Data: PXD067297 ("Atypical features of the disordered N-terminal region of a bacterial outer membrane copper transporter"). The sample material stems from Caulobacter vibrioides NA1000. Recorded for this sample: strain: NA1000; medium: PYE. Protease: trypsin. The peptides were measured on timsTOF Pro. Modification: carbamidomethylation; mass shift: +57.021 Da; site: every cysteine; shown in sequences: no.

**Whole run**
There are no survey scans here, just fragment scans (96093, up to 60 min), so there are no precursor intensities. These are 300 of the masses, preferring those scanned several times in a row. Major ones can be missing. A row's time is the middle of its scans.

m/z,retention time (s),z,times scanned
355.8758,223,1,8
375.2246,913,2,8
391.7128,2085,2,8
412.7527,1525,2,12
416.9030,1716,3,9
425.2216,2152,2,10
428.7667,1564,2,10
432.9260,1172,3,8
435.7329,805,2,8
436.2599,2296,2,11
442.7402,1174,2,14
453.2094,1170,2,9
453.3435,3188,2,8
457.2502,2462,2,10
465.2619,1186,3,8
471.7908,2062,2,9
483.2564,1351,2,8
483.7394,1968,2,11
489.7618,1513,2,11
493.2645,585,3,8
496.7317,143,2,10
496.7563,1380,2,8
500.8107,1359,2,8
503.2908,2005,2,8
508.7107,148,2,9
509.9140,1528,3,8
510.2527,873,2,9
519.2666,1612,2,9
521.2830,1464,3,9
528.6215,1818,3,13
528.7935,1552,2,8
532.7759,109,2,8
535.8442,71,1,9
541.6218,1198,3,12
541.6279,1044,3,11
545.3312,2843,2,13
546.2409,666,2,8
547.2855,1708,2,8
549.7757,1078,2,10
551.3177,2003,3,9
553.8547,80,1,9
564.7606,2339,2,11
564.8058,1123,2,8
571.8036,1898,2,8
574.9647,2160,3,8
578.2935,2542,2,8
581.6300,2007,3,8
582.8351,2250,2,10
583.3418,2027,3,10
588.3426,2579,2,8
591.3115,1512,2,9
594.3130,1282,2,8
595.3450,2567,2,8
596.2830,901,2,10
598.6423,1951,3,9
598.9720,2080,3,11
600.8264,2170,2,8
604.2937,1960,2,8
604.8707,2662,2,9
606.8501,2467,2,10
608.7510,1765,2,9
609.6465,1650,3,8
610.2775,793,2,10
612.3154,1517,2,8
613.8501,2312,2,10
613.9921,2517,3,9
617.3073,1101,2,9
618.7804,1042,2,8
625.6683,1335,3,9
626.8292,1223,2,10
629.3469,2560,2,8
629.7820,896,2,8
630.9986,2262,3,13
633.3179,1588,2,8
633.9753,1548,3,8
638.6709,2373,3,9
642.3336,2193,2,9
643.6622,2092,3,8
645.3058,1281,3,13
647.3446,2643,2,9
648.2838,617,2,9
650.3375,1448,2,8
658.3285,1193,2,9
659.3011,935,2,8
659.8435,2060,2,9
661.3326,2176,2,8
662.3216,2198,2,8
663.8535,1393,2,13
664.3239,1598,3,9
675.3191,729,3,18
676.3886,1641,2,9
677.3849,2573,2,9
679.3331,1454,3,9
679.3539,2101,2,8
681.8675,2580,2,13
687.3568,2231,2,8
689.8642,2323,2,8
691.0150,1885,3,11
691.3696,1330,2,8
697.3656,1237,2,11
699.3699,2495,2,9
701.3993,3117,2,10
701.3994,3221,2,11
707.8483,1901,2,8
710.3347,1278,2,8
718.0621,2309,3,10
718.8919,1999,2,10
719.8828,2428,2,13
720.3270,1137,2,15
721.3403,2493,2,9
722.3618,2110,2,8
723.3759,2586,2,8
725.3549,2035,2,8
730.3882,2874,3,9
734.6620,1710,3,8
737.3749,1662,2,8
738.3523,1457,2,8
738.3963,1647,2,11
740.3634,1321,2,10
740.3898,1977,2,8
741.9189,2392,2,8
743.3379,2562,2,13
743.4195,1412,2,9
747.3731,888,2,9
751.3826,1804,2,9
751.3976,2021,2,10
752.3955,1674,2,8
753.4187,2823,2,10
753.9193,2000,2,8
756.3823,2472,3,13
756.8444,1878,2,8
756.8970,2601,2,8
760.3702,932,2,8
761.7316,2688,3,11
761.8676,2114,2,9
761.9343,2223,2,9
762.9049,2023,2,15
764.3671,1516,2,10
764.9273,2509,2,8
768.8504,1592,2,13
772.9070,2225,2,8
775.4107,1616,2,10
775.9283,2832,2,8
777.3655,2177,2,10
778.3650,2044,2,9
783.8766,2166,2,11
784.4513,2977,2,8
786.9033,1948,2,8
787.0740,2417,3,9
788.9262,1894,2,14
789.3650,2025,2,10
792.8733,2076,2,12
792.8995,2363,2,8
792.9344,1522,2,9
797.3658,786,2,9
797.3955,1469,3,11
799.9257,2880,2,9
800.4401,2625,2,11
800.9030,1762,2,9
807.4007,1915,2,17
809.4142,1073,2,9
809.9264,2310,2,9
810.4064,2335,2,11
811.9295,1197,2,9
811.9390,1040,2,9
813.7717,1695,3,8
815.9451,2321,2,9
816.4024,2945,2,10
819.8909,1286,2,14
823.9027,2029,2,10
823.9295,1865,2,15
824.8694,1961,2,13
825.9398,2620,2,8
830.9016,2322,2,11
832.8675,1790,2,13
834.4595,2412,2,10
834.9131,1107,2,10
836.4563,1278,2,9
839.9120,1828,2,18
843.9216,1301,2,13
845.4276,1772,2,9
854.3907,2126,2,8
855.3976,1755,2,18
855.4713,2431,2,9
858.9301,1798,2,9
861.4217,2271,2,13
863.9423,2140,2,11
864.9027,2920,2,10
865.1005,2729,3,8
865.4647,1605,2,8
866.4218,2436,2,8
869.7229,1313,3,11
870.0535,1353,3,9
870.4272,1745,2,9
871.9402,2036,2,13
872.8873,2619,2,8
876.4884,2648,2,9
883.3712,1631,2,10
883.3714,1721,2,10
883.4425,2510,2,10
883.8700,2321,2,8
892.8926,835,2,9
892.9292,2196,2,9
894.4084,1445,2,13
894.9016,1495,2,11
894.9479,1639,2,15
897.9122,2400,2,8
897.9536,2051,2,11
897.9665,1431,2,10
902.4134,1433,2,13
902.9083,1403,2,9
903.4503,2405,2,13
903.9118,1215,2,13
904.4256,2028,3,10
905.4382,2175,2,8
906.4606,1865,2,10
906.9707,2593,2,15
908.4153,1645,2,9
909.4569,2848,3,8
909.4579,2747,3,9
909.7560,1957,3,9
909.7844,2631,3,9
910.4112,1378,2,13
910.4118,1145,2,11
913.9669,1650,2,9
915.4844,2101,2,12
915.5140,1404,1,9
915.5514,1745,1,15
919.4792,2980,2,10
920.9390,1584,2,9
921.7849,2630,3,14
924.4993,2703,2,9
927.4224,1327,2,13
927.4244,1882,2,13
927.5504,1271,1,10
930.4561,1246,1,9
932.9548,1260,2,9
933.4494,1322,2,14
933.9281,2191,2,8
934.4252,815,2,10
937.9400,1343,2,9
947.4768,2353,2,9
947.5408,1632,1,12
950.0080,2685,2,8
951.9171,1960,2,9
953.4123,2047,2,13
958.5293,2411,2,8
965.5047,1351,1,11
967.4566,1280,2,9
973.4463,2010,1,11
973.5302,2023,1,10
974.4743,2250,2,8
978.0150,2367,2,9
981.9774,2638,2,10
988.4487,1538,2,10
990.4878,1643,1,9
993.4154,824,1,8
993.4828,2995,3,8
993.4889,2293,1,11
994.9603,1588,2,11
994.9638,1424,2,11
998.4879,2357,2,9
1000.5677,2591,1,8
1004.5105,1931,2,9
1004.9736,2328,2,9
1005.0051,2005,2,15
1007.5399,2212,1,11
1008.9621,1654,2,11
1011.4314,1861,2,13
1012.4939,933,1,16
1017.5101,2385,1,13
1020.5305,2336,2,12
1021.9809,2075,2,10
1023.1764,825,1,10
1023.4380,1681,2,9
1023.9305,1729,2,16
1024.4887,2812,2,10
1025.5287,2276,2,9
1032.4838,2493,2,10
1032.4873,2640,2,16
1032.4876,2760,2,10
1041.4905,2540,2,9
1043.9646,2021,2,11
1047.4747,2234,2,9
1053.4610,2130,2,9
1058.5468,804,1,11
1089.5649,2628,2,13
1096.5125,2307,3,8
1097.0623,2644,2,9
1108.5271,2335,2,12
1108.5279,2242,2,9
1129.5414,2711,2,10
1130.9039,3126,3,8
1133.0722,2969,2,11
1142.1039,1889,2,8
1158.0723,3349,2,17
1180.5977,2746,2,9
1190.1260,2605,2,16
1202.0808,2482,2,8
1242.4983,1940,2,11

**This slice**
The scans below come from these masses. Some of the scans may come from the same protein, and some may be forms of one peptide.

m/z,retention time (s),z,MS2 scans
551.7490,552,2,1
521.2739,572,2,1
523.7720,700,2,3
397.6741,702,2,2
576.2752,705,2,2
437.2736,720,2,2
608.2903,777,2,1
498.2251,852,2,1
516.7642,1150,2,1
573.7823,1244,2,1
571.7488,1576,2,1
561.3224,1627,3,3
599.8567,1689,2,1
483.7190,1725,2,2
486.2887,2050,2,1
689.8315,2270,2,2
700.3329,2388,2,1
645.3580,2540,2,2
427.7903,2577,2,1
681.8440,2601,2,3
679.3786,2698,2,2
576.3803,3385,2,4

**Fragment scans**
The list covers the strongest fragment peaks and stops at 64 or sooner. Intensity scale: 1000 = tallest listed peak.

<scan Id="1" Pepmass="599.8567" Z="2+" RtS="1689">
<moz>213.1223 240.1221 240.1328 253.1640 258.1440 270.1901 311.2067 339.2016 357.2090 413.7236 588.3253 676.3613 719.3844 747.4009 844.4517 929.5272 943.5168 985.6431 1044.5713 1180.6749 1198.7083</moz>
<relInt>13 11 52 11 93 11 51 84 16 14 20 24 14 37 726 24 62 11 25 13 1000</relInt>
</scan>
Annotation: {"719.38": "y7", "929.53": "y9", "270.19": "b2", "253.16": "b2-NH3", "1198.71": "parent"}
ID: LRPLMTVAAAR 60%

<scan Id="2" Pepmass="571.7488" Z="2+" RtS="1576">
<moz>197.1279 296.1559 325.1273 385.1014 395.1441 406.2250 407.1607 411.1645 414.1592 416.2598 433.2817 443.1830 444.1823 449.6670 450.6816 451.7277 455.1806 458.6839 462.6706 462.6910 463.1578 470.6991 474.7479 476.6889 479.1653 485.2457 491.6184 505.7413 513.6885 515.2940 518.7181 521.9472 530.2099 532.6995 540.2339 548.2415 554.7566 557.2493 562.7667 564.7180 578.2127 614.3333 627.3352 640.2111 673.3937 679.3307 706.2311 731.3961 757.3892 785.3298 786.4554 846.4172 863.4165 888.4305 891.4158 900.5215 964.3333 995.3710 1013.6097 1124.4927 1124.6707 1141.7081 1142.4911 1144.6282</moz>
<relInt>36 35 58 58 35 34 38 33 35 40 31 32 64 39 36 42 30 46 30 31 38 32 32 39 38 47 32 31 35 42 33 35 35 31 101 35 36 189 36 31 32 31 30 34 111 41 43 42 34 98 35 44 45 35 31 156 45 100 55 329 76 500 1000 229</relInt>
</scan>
Annotation: no assignments
ID: unidentified

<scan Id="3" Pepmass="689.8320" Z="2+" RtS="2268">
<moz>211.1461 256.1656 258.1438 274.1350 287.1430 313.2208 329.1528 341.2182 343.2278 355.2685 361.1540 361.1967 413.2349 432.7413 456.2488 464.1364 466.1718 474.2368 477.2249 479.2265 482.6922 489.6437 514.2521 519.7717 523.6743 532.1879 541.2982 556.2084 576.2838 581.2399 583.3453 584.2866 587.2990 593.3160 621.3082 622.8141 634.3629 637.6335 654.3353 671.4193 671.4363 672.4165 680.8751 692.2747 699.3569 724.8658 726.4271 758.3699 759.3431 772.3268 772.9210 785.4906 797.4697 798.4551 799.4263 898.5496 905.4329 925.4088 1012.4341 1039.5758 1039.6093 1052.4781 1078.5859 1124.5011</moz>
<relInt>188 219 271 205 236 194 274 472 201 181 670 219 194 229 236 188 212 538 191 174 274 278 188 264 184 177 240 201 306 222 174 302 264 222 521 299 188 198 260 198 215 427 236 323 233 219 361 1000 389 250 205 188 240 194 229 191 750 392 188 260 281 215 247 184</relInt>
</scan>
Annotation: {"361.20": "y2", "758.37": "y6", "905.43": "y7", "1052.48": "y8", "256.17": "b3", "474.24": "b5", "621.31": "b6", "593.32": "a6"}
ID: AALAM(+15.99)FPANDWR 90%

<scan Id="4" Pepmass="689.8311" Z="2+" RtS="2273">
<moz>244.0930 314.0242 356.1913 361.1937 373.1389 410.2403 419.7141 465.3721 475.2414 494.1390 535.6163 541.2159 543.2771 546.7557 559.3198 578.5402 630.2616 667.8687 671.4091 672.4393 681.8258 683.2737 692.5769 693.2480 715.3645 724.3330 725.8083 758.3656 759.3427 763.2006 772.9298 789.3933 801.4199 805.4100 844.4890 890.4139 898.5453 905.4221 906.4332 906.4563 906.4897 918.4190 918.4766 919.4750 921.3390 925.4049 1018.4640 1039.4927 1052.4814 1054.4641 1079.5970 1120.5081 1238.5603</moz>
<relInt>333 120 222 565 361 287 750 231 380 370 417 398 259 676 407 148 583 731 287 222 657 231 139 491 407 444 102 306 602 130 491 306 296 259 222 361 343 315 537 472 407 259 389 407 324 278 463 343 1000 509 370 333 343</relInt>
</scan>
Same precursor as scan 3 and at about the same time. Shared peaks include that scan's y2, y6, y7 and y8.
Annotation: {"361.19": "y2", "758.37": "y6", "905.42": "y7", "1052.48": "y8", "789.39": "b8", "1018.46": "b10", "410.24": "b5-CH4SO"}
ID: AALAM(+15.99)FPANDWR 90%

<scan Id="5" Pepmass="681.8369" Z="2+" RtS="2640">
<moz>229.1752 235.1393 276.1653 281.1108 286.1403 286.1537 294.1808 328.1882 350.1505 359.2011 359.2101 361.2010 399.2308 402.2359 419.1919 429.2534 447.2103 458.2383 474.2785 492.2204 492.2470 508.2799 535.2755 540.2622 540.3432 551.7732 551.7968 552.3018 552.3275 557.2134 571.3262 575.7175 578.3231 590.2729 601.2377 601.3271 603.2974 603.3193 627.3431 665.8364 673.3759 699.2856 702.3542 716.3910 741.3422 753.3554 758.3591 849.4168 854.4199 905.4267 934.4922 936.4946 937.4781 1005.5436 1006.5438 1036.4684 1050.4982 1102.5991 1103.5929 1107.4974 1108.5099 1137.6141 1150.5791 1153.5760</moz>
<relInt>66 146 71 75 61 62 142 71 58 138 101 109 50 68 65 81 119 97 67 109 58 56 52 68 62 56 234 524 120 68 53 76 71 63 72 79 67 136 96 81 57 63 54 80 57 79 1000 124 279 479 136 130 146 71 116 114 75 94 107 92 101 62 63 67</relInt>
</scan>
Compared with scan 4, this peptide measures about 15.99 Da lighter. Shared peaks include scan 4's y2, y6 and y7.
Annotation: {"361.20": "y2", "590.27": "y4", "758.36": "y6", "905.43": "y7", "1036.47": "y8", "1107.50": "y9", "458.24": "b5", "702.35": "b7", "741.34": "y6-NH3", "1108.51": "y9 isotope"}
ID: AALAMFPANDWR 99%

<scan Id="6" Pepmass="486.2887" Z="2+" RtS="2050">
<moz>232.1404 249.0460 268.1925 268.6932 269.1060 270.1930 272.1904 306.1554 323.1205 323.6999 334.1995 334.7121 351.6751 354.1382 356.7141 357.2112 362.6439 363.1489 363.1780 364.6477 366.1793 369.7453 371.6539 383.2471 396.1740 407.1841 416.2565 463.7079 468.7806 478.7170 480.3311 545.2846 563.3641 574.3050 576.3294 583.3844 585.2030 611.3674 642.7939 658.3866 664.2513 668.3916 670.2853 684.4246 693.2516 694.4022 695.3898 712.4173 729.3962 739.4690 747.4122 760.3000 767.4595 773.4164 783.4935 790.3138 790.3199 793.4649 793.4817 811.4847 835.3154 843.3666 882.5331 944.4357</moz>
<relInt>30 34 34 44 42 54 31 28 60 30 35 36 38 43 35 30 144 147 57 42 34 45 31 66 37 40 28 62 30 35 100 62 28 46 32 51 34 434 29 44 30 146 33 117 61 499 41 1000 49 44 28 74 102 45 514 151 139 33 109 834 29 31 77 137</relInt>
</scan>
Annotation: {"270.19": "b2", "480.33": "b4", "611.37": "b5", "712.42": "b6", "356.71": "b6 2+", "811.48": "b7", "882.53": "b8", "694.40": "b6-H2O", "695.39": "b6-NH3", "793.48": "b7-H2O", "684.42": "a6", "783.49": "a7"}
ID: LRPLMTVAA 98%

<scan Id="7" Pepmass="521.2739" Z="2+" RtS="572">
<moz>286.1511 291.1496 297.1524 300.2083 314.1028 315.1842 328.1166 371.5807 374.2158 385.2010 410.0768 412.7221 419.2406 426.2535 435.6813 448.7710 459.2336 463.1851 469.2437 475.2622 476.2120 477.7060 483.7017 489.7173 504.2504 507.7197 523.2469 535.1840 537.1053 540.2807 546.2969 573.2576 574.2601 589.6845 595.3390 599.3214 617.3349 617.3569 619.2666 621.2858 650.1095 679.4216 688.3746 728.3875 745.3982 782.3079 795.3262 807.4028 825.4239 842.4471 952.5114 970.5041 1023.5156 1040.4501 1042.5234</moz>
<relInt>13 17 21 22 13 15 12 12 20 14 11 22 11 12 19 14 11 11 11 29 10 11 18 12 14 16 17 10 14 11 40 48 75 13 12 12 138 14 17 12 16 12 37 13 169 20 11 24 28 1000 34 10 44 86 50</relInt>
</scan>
Annotation: {"374.22": "y3", "475.26": "y4", "546.30": "y5", "617.33": "y6", "688.37": "y7", "745.40": "y8", "842.45": "y9", "970.50": "y10", "297.15": "b3", "286.15": "y2-NH3", "599.32": "y6-H2O", "825.42": "y9-NH3", "412.72": "y9-H2O 2+", "469.24": "internal PGAAAT"}
ID: AQPGAAATAQR 99%

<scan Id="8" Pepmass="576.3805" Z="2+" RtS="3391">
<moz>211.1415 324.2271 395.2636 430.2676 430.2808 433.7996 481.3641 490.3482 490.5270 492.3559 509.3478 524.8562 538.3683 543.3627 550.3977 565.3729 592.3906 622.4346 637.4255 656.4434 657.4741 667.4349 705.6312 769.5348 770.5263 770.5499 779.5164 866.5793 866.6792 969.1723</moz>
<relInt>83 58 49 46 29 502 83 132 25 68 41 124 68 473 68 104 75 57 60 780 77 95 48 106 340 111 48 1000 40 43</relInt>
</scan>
Annotation: {"430.28": "y4", "543.36": "y5", "656.44": "y6", "769.53": "y7", "866.58": "y8", "433.80": "y8 2+", "324.23": "internal LPL"}
ID: ATLPLLLAIAR 99%

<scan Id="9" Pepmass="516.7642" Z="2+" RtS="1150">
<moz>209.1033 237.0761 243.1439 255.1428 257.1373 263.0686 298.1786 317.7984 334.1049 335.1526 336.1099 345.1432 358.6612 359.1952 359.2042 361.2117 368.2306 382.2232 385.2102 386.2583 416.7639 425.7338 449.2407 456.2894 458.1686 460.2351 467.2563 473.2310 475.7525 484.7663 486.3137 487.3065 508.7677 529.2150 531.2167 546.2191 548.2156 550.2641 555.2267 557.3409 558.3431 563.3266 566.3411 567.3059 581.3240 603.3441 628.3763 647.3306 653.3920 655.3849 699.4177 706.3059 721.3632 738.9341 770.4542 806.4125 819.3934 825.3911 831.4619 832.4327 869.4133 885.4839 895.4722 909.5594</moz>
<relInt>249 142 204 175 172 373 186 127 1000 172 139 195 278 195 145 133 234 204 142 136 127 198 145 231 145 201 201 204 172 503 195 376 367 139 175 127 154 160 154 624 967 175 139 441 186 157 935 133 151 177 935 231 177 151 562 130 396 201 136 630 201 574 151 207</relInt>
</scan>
Annotation: {"557.34": "y5", "628.38": "y6", "699.42": "y7", "770.45": "y8", "885.48": "y9", "263.07": "b2", "334.10": "b3", "255.14": "y2-NH3", "368.23": "y3-NH3", "458.17": "b5-H2O", "529.22": "b6-H2O"}
ID: M(+15.99)DAAAATLPR 90%

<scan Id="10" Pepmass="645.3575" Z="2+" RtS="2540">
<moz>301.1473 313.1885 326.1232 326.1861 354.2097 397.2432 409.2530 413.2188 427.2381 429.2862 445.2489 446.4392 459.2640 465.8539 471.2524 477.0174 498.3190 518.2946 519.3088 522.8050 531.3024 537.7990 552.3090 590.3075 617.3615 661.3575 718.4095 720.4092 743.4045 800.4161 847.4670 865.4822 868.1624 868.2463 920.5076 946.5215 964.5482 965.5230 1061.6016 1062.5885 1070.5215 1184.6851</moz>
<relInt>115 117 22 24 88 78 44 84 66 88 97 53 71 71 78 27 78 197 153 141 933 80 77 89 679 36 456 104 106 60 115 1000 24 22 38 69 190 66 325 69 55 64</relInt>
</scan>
Annotation: {"518.29": "y6", "617.36": "y7", "718.41": "y8", "865.48": "y9", "964.55": "y10", "1061.60": "y11", "531.30": "y11 2+", "847.47": "y9-H2O", "445.25": "internal PVFT"}
ID: DLPVFTVGAATAK 99%

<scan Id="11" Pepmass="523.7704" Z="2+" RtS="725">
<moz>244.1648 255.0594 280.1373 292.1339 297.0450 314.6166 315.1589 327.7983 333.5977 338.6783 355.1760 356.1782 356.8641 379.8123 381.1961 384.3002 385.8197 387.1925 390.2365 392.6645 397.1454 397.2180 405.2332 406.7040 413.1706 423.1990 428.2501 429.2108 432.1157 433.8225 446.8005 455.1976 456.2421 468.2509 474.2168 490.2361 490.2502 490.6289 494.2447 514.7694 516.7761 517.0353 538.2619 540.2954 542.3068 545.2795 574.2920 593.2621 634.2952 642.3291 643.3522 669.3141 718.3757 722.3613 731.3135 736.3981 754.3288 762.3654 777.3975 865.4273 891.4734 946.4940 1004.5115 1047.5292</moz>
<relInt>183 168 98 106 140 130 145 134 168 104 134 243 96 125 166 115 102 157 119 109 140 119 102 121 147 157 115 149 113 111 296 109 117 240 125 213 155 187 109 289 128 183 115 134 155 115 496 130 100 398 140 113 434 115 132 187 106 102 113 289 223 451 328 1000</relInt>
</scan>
Annotation: {"397.22": "y4", "468.25": "y5", "338.68": "y7 2+", "777.40": "y8", "891.47": "b10", "490.24": "b5-H2O", "514.77": "parent-H2O 2+"}
ID: TPATHAAALGH 60%

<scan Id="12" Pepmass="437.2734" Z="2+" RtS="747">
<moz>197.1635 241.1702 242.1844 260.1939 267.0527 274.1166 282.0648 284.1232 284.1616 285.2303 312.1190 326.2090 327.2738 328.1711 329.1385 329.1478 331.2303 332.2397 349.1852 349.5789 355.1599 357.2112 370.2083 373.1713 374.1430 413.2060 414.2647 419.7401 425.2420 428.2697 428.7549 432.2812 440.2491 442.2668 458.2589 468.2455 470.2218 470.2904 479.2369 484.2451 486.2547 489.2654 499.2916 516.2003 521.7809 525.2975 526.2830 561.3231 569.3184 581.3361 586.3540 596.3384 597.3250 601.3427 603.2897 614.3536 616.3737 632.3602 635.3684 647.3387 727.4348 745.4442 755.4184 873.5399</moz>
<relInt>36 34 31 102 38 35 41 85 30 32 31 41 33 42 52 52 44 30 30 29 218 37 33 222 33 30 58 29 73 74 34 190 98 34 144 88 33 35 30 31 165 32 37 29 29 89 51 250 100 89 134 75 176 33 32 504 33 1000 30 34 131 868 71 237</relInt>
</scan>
Annotation: {"260.19": "y2", "331.23": "y3", "432.28": "y4", "561.32": "y5", "632.36": "y6", "745.44": "y7", "242.18": "b2", "442.27": "b4", "614.35": "b6", "727.43": "b7", "414.26": "y4-H2O", "425.24": "b4-NH3", "525.30": "b5-H2O", "526.28": "b5-NH3", "596.34": "b6-H2O", "597.33": "b6-NH3", "285.23": "a3", "586.35": "a6", "428.27": "parent-H2O 2+", "428.75": "parent-NH3 2+", "873.54": "parent", "373.17": "internal AETA"}
ID: KIAETAIK 99%

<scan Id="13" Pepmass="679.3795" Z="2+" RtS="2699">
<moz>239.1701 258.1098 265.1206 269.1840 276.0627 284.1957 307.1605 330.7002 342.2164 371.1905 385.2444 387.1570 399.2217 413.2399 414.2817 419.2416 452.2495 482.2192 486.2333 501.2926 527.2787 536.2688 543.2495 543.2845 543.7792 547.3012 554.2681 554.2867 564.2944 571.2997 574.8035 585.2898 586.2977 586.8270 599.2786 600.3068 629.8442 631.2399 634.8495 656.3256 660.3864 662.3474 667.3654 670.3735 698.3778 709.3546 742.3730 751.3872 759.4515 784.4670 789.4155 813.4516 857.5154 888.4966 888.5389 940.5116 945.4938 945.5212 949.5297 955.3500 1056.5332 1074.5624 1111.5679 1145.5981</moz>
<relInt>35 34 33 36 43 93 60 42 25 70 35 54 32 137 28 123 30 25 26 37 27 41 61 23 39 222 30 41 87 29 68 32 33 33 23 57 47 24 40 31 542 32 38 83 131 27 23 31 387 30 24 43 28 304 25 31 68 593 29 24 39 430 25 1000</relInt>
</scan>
Annotation: {"419.24": "y3", "547.30": "y4", "660.39": "y5", "759.45": "y6", "888.50": "y7", "945.52": "y8", "1074.56": "y9", "1145.60": "y10", "629.84": "y11 2+", "284.20": "b3", "413.24": "b4", "698.38": "b7", "564.29": "y10-H2O 2+", "452.25": "b5-H2O", "385.24": "a4", "670.37": "parent-H2O 2+", "258.11": "internal AEG", "371.19": "internal IAEG", "399.22": "internal GEVL"}
ID: VIAEGEVLQLMR 99%

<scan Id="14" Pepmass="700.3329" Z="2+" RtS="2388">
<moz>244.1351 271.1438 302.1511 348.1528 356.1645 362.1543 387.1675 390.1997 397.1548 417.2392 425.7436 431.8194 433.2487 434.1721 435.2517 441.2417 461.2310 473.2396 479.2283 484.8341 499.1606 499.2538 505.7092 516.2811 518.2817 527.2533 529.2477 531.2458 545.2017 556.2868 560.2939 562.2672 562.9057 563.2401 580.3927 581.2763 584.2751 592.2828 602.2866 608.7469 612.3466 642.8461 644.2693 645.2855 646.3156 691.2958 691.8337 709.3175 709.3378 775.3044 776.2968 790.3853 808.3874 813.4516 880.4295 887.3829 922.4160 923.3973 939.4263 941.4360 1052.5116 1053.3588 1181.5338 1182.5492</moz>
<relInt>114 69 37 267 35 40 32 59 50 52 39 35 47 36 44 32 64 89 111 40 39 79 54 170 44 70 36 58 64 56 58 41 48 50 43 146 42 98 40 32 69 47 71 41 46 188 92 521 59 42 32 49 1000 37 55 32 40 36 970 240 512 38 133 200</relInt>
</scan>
Annotation: {"479.23": "y4", "709.32": "y6", "808.39": "y7", "939.43": "y8", "1052.51": "y9", "348.15": "b3", "592.28": "b5", "562.27": "y5-H2O", "790.39": "y7-H2O", "390.20": "internal FEL", "434.17": "internal TNSM", "473.24": "internal ELMV"}
ID: AFELMVETNSMK 99%

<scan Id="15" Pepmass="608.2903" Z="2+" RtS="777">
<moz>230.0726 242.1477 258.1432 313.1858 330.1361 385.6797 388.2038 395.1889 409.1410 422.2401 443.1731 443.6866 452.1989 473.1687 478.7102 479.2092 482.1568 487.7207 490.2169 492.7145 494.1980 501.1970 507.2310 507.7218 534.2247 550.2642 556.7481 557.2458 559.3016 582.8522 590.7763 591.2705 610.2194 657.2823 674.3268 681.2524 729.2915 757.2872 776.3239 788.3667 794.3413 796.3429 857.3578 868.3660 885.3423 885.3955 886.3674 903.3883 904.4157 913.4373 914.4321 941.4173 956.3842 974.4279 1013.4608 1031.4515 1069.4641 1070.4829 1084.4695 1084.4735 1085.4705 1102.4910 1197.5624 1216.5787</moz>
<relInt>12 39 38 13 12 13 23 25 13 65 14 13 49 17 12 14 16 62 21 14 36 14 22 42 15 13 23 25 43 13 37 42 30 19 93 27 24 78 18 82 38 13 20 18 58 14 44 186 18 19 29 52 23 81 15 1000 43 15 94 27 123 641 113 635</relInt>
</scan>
Annotation: {"422.24": "y3", "559.30": "y4", "674.33": "y5", "788.37": "y6", "903.39": "y7", "452.20": "y7 2+", "974.43": "y8", "487.72": "y8 2+", "1031.45": "y9", "1102.49": "y10", "242.15": "b3", "313.19": "b4", "657.28": "b7", "794.34": "b8", "941.42": "b9", "1069.46": "b10", "258.14": "y2-NH3", "385.68": "y6-H2O 2+", "885.40": "y7-H2O", "886.37": "y7-NH3", "443.69": "y7-NH3 2+", "478.71": "y8-H2O 2+", "479.21": "y8-NH3 2+", "507.23": "y9-H2O 2+", "507.72": "y9-NH3 2+", "1084.47": "y10-H2O", "1085.47": "y10-NH3", "776.32": "b8-H2O"}
ID: LAGADNDHFQK 99%

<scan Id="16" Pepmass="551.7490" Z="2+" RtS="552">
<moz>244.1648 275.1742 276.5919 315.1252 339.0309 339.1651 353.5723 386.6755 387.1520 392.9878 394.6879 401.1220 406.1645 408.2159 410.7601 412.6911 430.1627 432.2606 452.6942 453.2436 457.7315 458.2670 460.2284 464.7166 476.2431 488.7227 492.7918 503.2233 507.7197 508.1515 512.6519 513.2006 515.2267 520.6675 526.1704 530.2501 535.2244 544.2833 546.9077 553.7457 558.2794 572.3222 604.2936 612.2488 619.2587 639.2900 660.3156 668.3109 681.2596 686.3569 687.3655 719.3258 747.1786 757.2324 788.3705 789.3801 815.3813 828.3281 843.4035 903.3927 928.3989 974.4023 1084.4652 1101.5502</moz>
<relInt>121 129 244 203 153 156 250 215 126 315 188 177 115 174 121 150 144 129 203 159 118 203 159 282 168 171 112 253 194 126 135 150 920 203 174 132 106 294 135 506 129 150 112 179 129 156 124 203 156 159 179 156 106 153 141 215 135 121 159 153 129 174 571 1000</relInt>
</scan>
Against scan 15, this peptide measures about 113.08 Da lighter. Shared peaks include that scan's y6 and y7. Moved by the same mass: scan 15's b8 to 681.26 (b7 here), b9 to 828.33 (b8 here).
Annotation: {"275.17": "y2", "788.37": "y6", "394.69": "y6 2+", "903.39": "y7", "681.26": "b7", "828.33": "b8", "507.72": "y9-NH3 2+"}
ID: AGADNDHFQK 55%

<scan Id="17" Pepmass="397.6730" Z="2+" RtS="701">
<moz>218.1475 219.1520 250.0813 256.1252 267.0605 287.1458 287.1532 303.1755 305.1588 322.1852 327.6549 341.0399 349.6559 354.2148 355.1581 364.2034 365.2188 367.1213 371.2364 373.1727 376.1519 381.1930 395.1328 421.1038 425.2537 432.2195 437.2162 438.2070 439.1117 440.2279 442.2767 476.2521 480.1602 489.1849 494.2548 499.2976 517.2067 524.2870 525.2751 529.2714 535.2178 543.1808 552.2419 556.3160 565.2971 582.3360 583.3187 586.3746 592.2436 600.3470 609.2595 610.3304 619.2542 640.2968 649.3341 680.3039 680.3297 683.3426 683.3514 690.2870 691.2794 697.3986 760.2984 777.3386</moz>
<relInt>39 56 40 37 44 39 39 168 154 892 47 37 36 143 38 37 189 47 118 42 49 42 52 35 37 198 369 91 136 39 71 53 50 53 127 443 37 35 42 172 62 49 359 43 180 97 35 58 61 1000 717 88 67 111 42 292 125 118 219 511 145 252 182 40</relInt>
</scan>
Annotation: {"322.19": "y2", "437.22": "y3", "552.24": "y4", "609.26": "y5", "680.30": "y6", "305.16": "y2-NH3", "535.22": "y4-NH3", "592.24": "y5-NH3"}
ID: NAGDDFR 99%

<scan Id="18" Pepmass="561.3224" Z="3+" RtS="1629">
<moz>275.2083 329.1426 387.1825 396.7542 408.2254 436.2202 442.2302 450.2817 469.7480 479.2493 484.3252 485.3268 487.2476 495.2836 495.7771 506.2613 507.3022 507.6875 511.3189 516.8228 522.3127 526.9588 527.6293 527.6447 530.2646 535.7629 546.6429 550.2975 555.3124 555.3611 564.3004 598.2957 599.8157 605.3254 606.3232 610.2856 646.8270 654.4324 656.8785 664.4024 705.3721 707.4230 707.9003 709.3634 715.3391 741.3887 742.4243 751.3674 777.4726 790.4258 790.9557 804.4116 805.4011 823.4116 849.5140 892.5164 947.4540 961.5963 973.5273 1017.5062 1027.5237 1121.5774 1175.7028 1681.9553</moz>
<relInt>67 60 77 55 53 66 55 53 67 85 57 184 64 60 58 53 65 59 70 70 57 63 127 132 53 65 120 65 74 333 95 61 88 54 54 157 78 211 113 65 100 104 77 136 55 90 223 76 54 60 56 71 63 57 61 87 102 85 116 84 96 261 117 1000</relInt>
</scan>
Annotation: {"484.33": "y4", "555.36": "y5", "654.43": "y6", "961.60": "y9", "516.82": "y10 2+", "742.42": "y15 2+", "790.96": "y16 2+", "564.30": "b12 2+", "599.82": "b13 2+", "555.31": "parent-H2O 3+", "1681.96": "parent"}
ID: TPATHAAALGHVAPLVR 90%

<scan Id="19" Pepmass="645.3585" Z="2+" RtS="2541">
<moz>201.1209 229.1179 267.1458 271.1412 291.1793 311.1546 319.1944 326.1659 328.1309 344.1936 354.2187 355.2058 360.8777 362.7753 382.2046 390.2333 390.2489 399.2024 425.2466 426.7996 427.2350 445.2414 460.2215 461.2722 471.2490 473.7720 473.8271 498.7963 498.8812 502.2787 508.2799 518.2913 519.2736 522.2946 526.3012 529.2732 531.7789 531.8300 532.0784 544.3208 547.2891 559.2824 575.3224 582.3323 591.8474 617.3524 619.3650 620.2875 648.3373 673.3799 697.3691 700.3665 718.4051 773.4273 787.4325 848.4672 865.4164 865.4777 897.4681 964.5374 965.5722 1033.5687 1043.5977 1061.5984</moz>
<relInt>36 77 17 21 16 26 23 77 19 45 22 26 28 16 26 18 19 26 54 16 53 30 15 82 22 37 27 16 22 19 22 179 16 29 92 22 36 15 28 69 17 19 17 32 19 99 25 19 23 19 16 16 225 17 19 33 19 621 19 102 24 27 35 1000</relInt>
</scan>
The same precursor as scan 10 and at about the same time. Recurring here: that scan's y6, y7, y8, y9, y10 and y11.
Annotation: {"319.19": "y3", "390.23": "y4", "461.27": "y5", "518.29": "y6", "617.35": "y7", "718.41": "y8", "865.48": "y9", "964.54": "y10", "1061.60": "y11", "229.12": "b2", "326.17": "b3", "425.25": "b4", "848.47": "y9-NH3", "473.77": "y10-H2O 2+", "1043.60": "y11-H2O", "522.29": "y11-H2O 2+", "201.12": "a2", "344.19": "internal PVF", "445.24": "internal PVFT"}
ID: DLPVFTVGAATAK 99%

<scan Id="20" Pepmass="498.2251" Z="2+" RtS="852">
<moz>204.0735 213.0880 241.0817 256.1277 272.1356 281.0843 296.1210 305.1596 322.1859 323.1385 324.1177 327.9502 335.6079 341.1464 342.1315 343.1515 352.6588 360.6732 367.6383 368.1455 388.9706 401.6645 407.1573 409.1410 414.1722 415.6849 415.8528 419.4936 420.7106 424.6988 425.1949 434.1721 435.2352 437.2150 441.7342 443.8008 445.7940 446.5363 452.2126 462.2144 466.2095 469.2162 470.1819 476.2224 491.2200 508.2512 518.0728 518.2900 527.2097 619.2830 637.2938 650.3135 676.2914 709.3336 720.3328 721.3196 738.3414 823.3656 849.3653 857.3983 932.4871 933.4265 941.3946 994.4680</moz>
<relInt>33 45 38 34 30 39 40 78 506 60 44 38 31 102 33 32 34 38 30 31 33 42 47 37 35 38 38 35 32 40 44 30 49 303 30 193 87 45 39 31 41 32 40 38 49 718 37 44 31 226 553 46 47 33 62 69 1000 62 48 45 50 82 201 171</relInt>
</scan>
Annotation: {"322.19": "y2", "437.22": "y3", "508.25": "y4", "637.29": "y5", "738.34": "y6", "305.16": "y2-NH3", "491.22": "y4-NH3", "619.28": "y5-H2O", "720.33": "y6-H2O", "721.32": "y6-NH3", "360.67": "y6-H2O 2+", "849.37": "y7-NH3", "424.70": "y7-H2O 2+", "425.19": "y7-NH3 2+", "241.08": "b2-NH3", "341.15": "b3-H2O", "342.13": "b3-NH3"}
ID: EQTEADFR 99%

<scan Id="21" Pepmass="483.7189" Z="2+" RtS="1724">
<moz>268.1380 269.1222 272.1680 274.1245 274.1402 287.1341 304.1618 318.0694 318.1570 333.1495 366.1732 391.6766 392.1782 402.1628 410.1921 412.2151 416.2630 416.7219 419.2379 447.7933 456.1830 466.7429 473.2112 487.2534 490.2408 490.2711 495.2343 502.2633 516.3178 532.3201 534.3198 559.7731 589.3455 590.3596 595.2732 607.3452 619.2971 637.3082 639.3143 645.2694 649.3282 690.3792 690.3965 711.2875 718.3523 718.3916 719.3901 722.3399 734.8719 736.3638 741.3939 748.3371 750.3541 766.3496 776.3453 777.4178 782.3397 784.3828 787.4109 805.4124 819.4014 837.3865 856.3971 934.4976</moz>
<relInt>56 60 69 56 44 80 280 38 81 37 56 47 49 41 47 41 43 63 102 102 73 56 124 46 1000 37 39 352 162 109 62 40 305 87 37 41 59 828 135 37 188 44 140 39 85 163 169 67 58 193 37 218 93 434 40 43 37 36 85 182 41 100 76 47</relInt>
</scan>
Annotation: {"304.16": "y2", "490.24": "y3", "637.31": "y4", "766.35": "y5", "837.39": "y6", "287.13": "y2-NH3", "473.21": "y3-NH3", "619.30": "y4-H2O", "748.34": "y5-H2O", "410.19": "y6-H2O 2+", "645.27": "b5-H2O"}
ID: EAEFWER 99%

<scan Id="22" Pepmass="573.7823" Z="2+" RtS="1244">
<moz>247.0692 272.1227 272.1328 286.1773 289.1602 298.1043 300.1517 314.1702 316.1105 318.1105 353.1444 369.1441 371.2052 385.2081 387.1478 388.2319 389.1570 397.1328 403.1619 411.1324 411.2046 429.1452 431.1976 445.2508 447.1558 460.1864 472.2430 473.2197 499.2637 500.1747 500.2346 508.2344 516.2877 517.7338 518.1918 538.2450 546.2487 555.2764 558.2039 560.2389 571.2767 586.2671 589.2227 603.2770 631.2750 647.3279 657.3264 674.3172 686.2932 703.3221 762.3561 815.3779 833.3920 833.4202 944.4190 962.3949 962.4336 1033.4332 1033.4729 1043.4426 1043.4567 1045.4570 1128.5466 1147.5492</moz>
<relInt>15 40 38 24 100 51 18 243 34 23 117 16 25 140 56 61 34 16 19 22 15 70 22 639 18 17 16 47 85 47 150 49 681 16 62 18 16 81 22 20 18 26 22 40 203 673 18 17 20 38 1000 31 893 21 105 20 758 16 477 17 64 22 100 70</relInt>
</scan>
Annotation: {"289.16": "y2", "388.23": "y3", "445.25": "y4", "516.29": "y5", "647.33": "y6", "762.36": "y7", "833.39": "y8", "962.43": "y9", "1033.47": "y10", "314.17": "b3", "385.21": "b4", "500.23": "b5", "631.28": "b6", "272.13": "y2-NH3", "371.21": "y3-NH3", "499.26": "y5-NH3", "815.38": "y8-H2O", "944.42": "y9-H2O", "508.23": "y10-H2O 2+", "286.18": "a3", "472.24": "a5", "603.28": "a6", "272.12": "internal AEA", "298.10": "internal EAD-H2O", "316.11": "internal EAD", "318.11": "internal ADM", "387.15": "internal AEAD", "447.16": "internal EADM"}
ID: LAEADMAGVNR 99%

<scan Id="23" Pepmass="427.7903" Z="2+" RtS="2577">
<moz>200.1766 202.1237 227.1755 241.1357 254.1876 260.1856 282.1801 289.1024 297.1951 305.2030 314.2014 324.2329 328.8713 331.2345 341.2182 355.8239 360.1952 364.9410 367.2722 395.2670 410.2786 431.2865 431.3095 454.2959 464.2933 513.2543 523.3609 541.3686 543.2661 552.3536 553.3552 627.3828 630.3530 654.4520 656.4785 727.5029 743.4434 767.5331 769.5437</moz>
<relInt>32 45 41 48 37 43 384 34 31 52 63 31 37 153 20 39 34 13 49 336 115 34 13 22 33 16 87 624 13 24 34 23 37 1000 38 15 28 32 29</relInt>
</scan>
Annotation: {"331.23": "y3", "541.37": "y5", "654.45": "y6", "767.53": "y7", "314.20": "b3", "227.18": "internal LL", "282.18": "internal LPA"}
ID: SLLLPALK 95%

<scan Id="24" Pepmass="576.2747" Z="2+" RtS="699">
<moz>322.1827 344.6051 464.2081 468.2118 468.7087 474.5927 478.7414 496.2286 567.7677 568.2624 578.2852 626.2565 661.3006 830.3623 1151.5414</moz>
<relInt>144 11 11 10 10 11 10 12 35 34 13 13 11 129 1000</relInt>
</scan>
Annotation: {"322.18": "y2", "830.36": "b7", "567.77": "parent-NH3 2+", "1151.54": "parent"}
ID: REQTEADFR 60%

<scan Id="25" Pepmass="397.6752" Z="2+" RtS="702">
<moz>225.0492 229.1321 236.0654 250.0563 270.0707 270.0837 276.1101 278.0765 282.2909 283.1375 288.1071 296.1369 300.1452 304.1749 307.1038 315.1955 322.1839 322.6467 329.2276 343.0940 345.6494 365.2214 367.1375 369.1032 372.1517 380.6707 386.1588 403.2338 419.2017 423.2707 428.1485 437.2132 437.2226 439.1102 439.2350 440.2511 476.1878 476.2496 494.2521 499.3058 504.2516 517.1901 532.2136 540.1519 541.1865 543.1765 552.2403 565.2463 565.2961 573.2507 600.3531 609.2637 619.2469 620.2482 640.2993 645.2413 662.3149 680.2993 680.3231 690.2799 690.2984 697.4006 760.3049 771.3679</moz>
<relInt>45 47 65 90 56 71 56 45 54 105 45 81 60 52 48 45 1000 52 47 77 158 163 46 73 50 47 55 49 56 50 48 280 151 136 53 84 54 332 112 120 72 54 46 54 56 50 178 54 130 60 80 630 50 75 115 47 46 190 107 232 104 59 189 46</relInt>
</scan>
The same precursor as scan 17 and at about the same time. Shared peaks include that scan's y2, y3, y4, y5 and y6.
Annotation: {"322.18": "y2", "437.21": "y3", "552.24": "y4", "609.26": "y5", "680.30": "y6", "304.17": "y2-H2O", "419.20": "y3-H2O"}
ID: NAGDDFR 99%

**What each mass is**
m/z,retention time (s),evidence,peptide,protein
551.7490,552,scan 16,AGADNDHFQK (uncertain),"Octaprenyl diphosphate synthase (A0A0H3C986), if the peptide is right"
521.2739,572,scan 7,AQPGAAATAQR,Uroporphyrinogen-III synthase (A0A0H3C5V8)
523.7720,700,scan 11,TPATHAAALGH (uncertain),"Carbon-nitrogen hydrolase family protein (A0A0H3C805), if the peptide is right"
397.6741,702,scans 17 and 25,NAGDDFR,Octaprenyl diphosphate synthase (A0A0H3C986)
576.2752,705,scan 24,REQTEADFR (uncertain),"Octaprenyl diphosphate synthase (A0A0H3C986), if the peptide is right"
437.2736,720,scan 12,KIAETAIK,CCNA_00833
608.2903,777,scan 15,LAGADNDHFQK,Octaprenyl diphosphate synthase (A0A0H3C986)
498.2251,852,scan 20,EQTEADFR,Octaprenyl diphosphate synthase (A0A0H3C986)
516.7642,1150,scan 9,M(+15.99)DAAAATLPR,Octaprenyl diphosphate synthase (A0A0H3C986)
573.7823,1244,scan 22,LAEADMAGVNR,Octaprenyl diphosphate synthase (A0A0H3C986)
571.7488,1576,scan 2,unknown,-
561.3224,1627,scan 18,TPATHAAALGHVAPLVR,Carbon-nitrogen hydrolase family protein (A0A0H3C805)
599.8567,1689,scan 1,LRPLMTVAAAR (uncertain),"Octaprenyl diphosphate synthase (A0A0H3C986), if the peptide is right"
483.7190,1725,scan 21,EAEFWER,Octaprenyl diphosphate synthase (A0A0H3C986)
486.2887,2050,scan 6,LRPLMTVAA,Octaprenyl diphosphate synthase (A0A0H3C986)
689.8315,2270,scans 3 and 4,AALAM(+15.99)FPANDWR,Octaprenyl diphosphate synthase (A0A0H3C986)
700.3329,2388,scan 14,AFELMVETNSMK,Octaprenyl diphosphate synthase (A0A0H3C986)
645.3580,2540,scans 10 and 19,DLPVFTVGAATAK,Uroporphyrinogen-III synthase (A0A0H3C5V8)
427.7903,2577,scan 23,SLLLPALK,Carbon-nitrogen hydrolase family protein (A0A0H3C805)
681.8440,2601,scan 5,AALAMFPANDWR,Octaprenyl diphosphate synthase (A0A0H3C986)
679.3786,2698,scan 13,VIAEGEVLQLMR,Octaprenyl diphosphate synthase (A0A0H3C986)
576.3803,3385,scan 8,ATLPLLLAIAR,Octaprenyl diphosphate synthase (A0A0H3C986)

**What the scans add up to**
- Scans 3, 4, 5, 6, 8, 9, 13, 14, 15, 17, 20, 21, 22 and 25: 11 peptides of Octaprenyl diphosphate synthase (CCNA_02198, A0A0H3C986). These scans cover residues 1-10, 21-31, 59-67, 70-80, 131-142, 153-164, 238-244, 248-258, 263-269, 275-282 and 310-321 of its 336 residues. Scans 1, 16 and 24 may belong here too.
- Scans 7, 10 and 19: 2 peptides of Uroporphyrinogen-III synthase (CCNA_00071, A0A0H3C5V8). These scans cover residues 12-22 and 72-84 of its 228 residues.
- Scans 18 and 23: 2 peptides of Carbon-nitrogen hydrolase family protein (CCNA_00871, A0A0H3C805). These scans cover residues 16-32 and 56-63 of its 283 residues. Scan 11 may belong here too.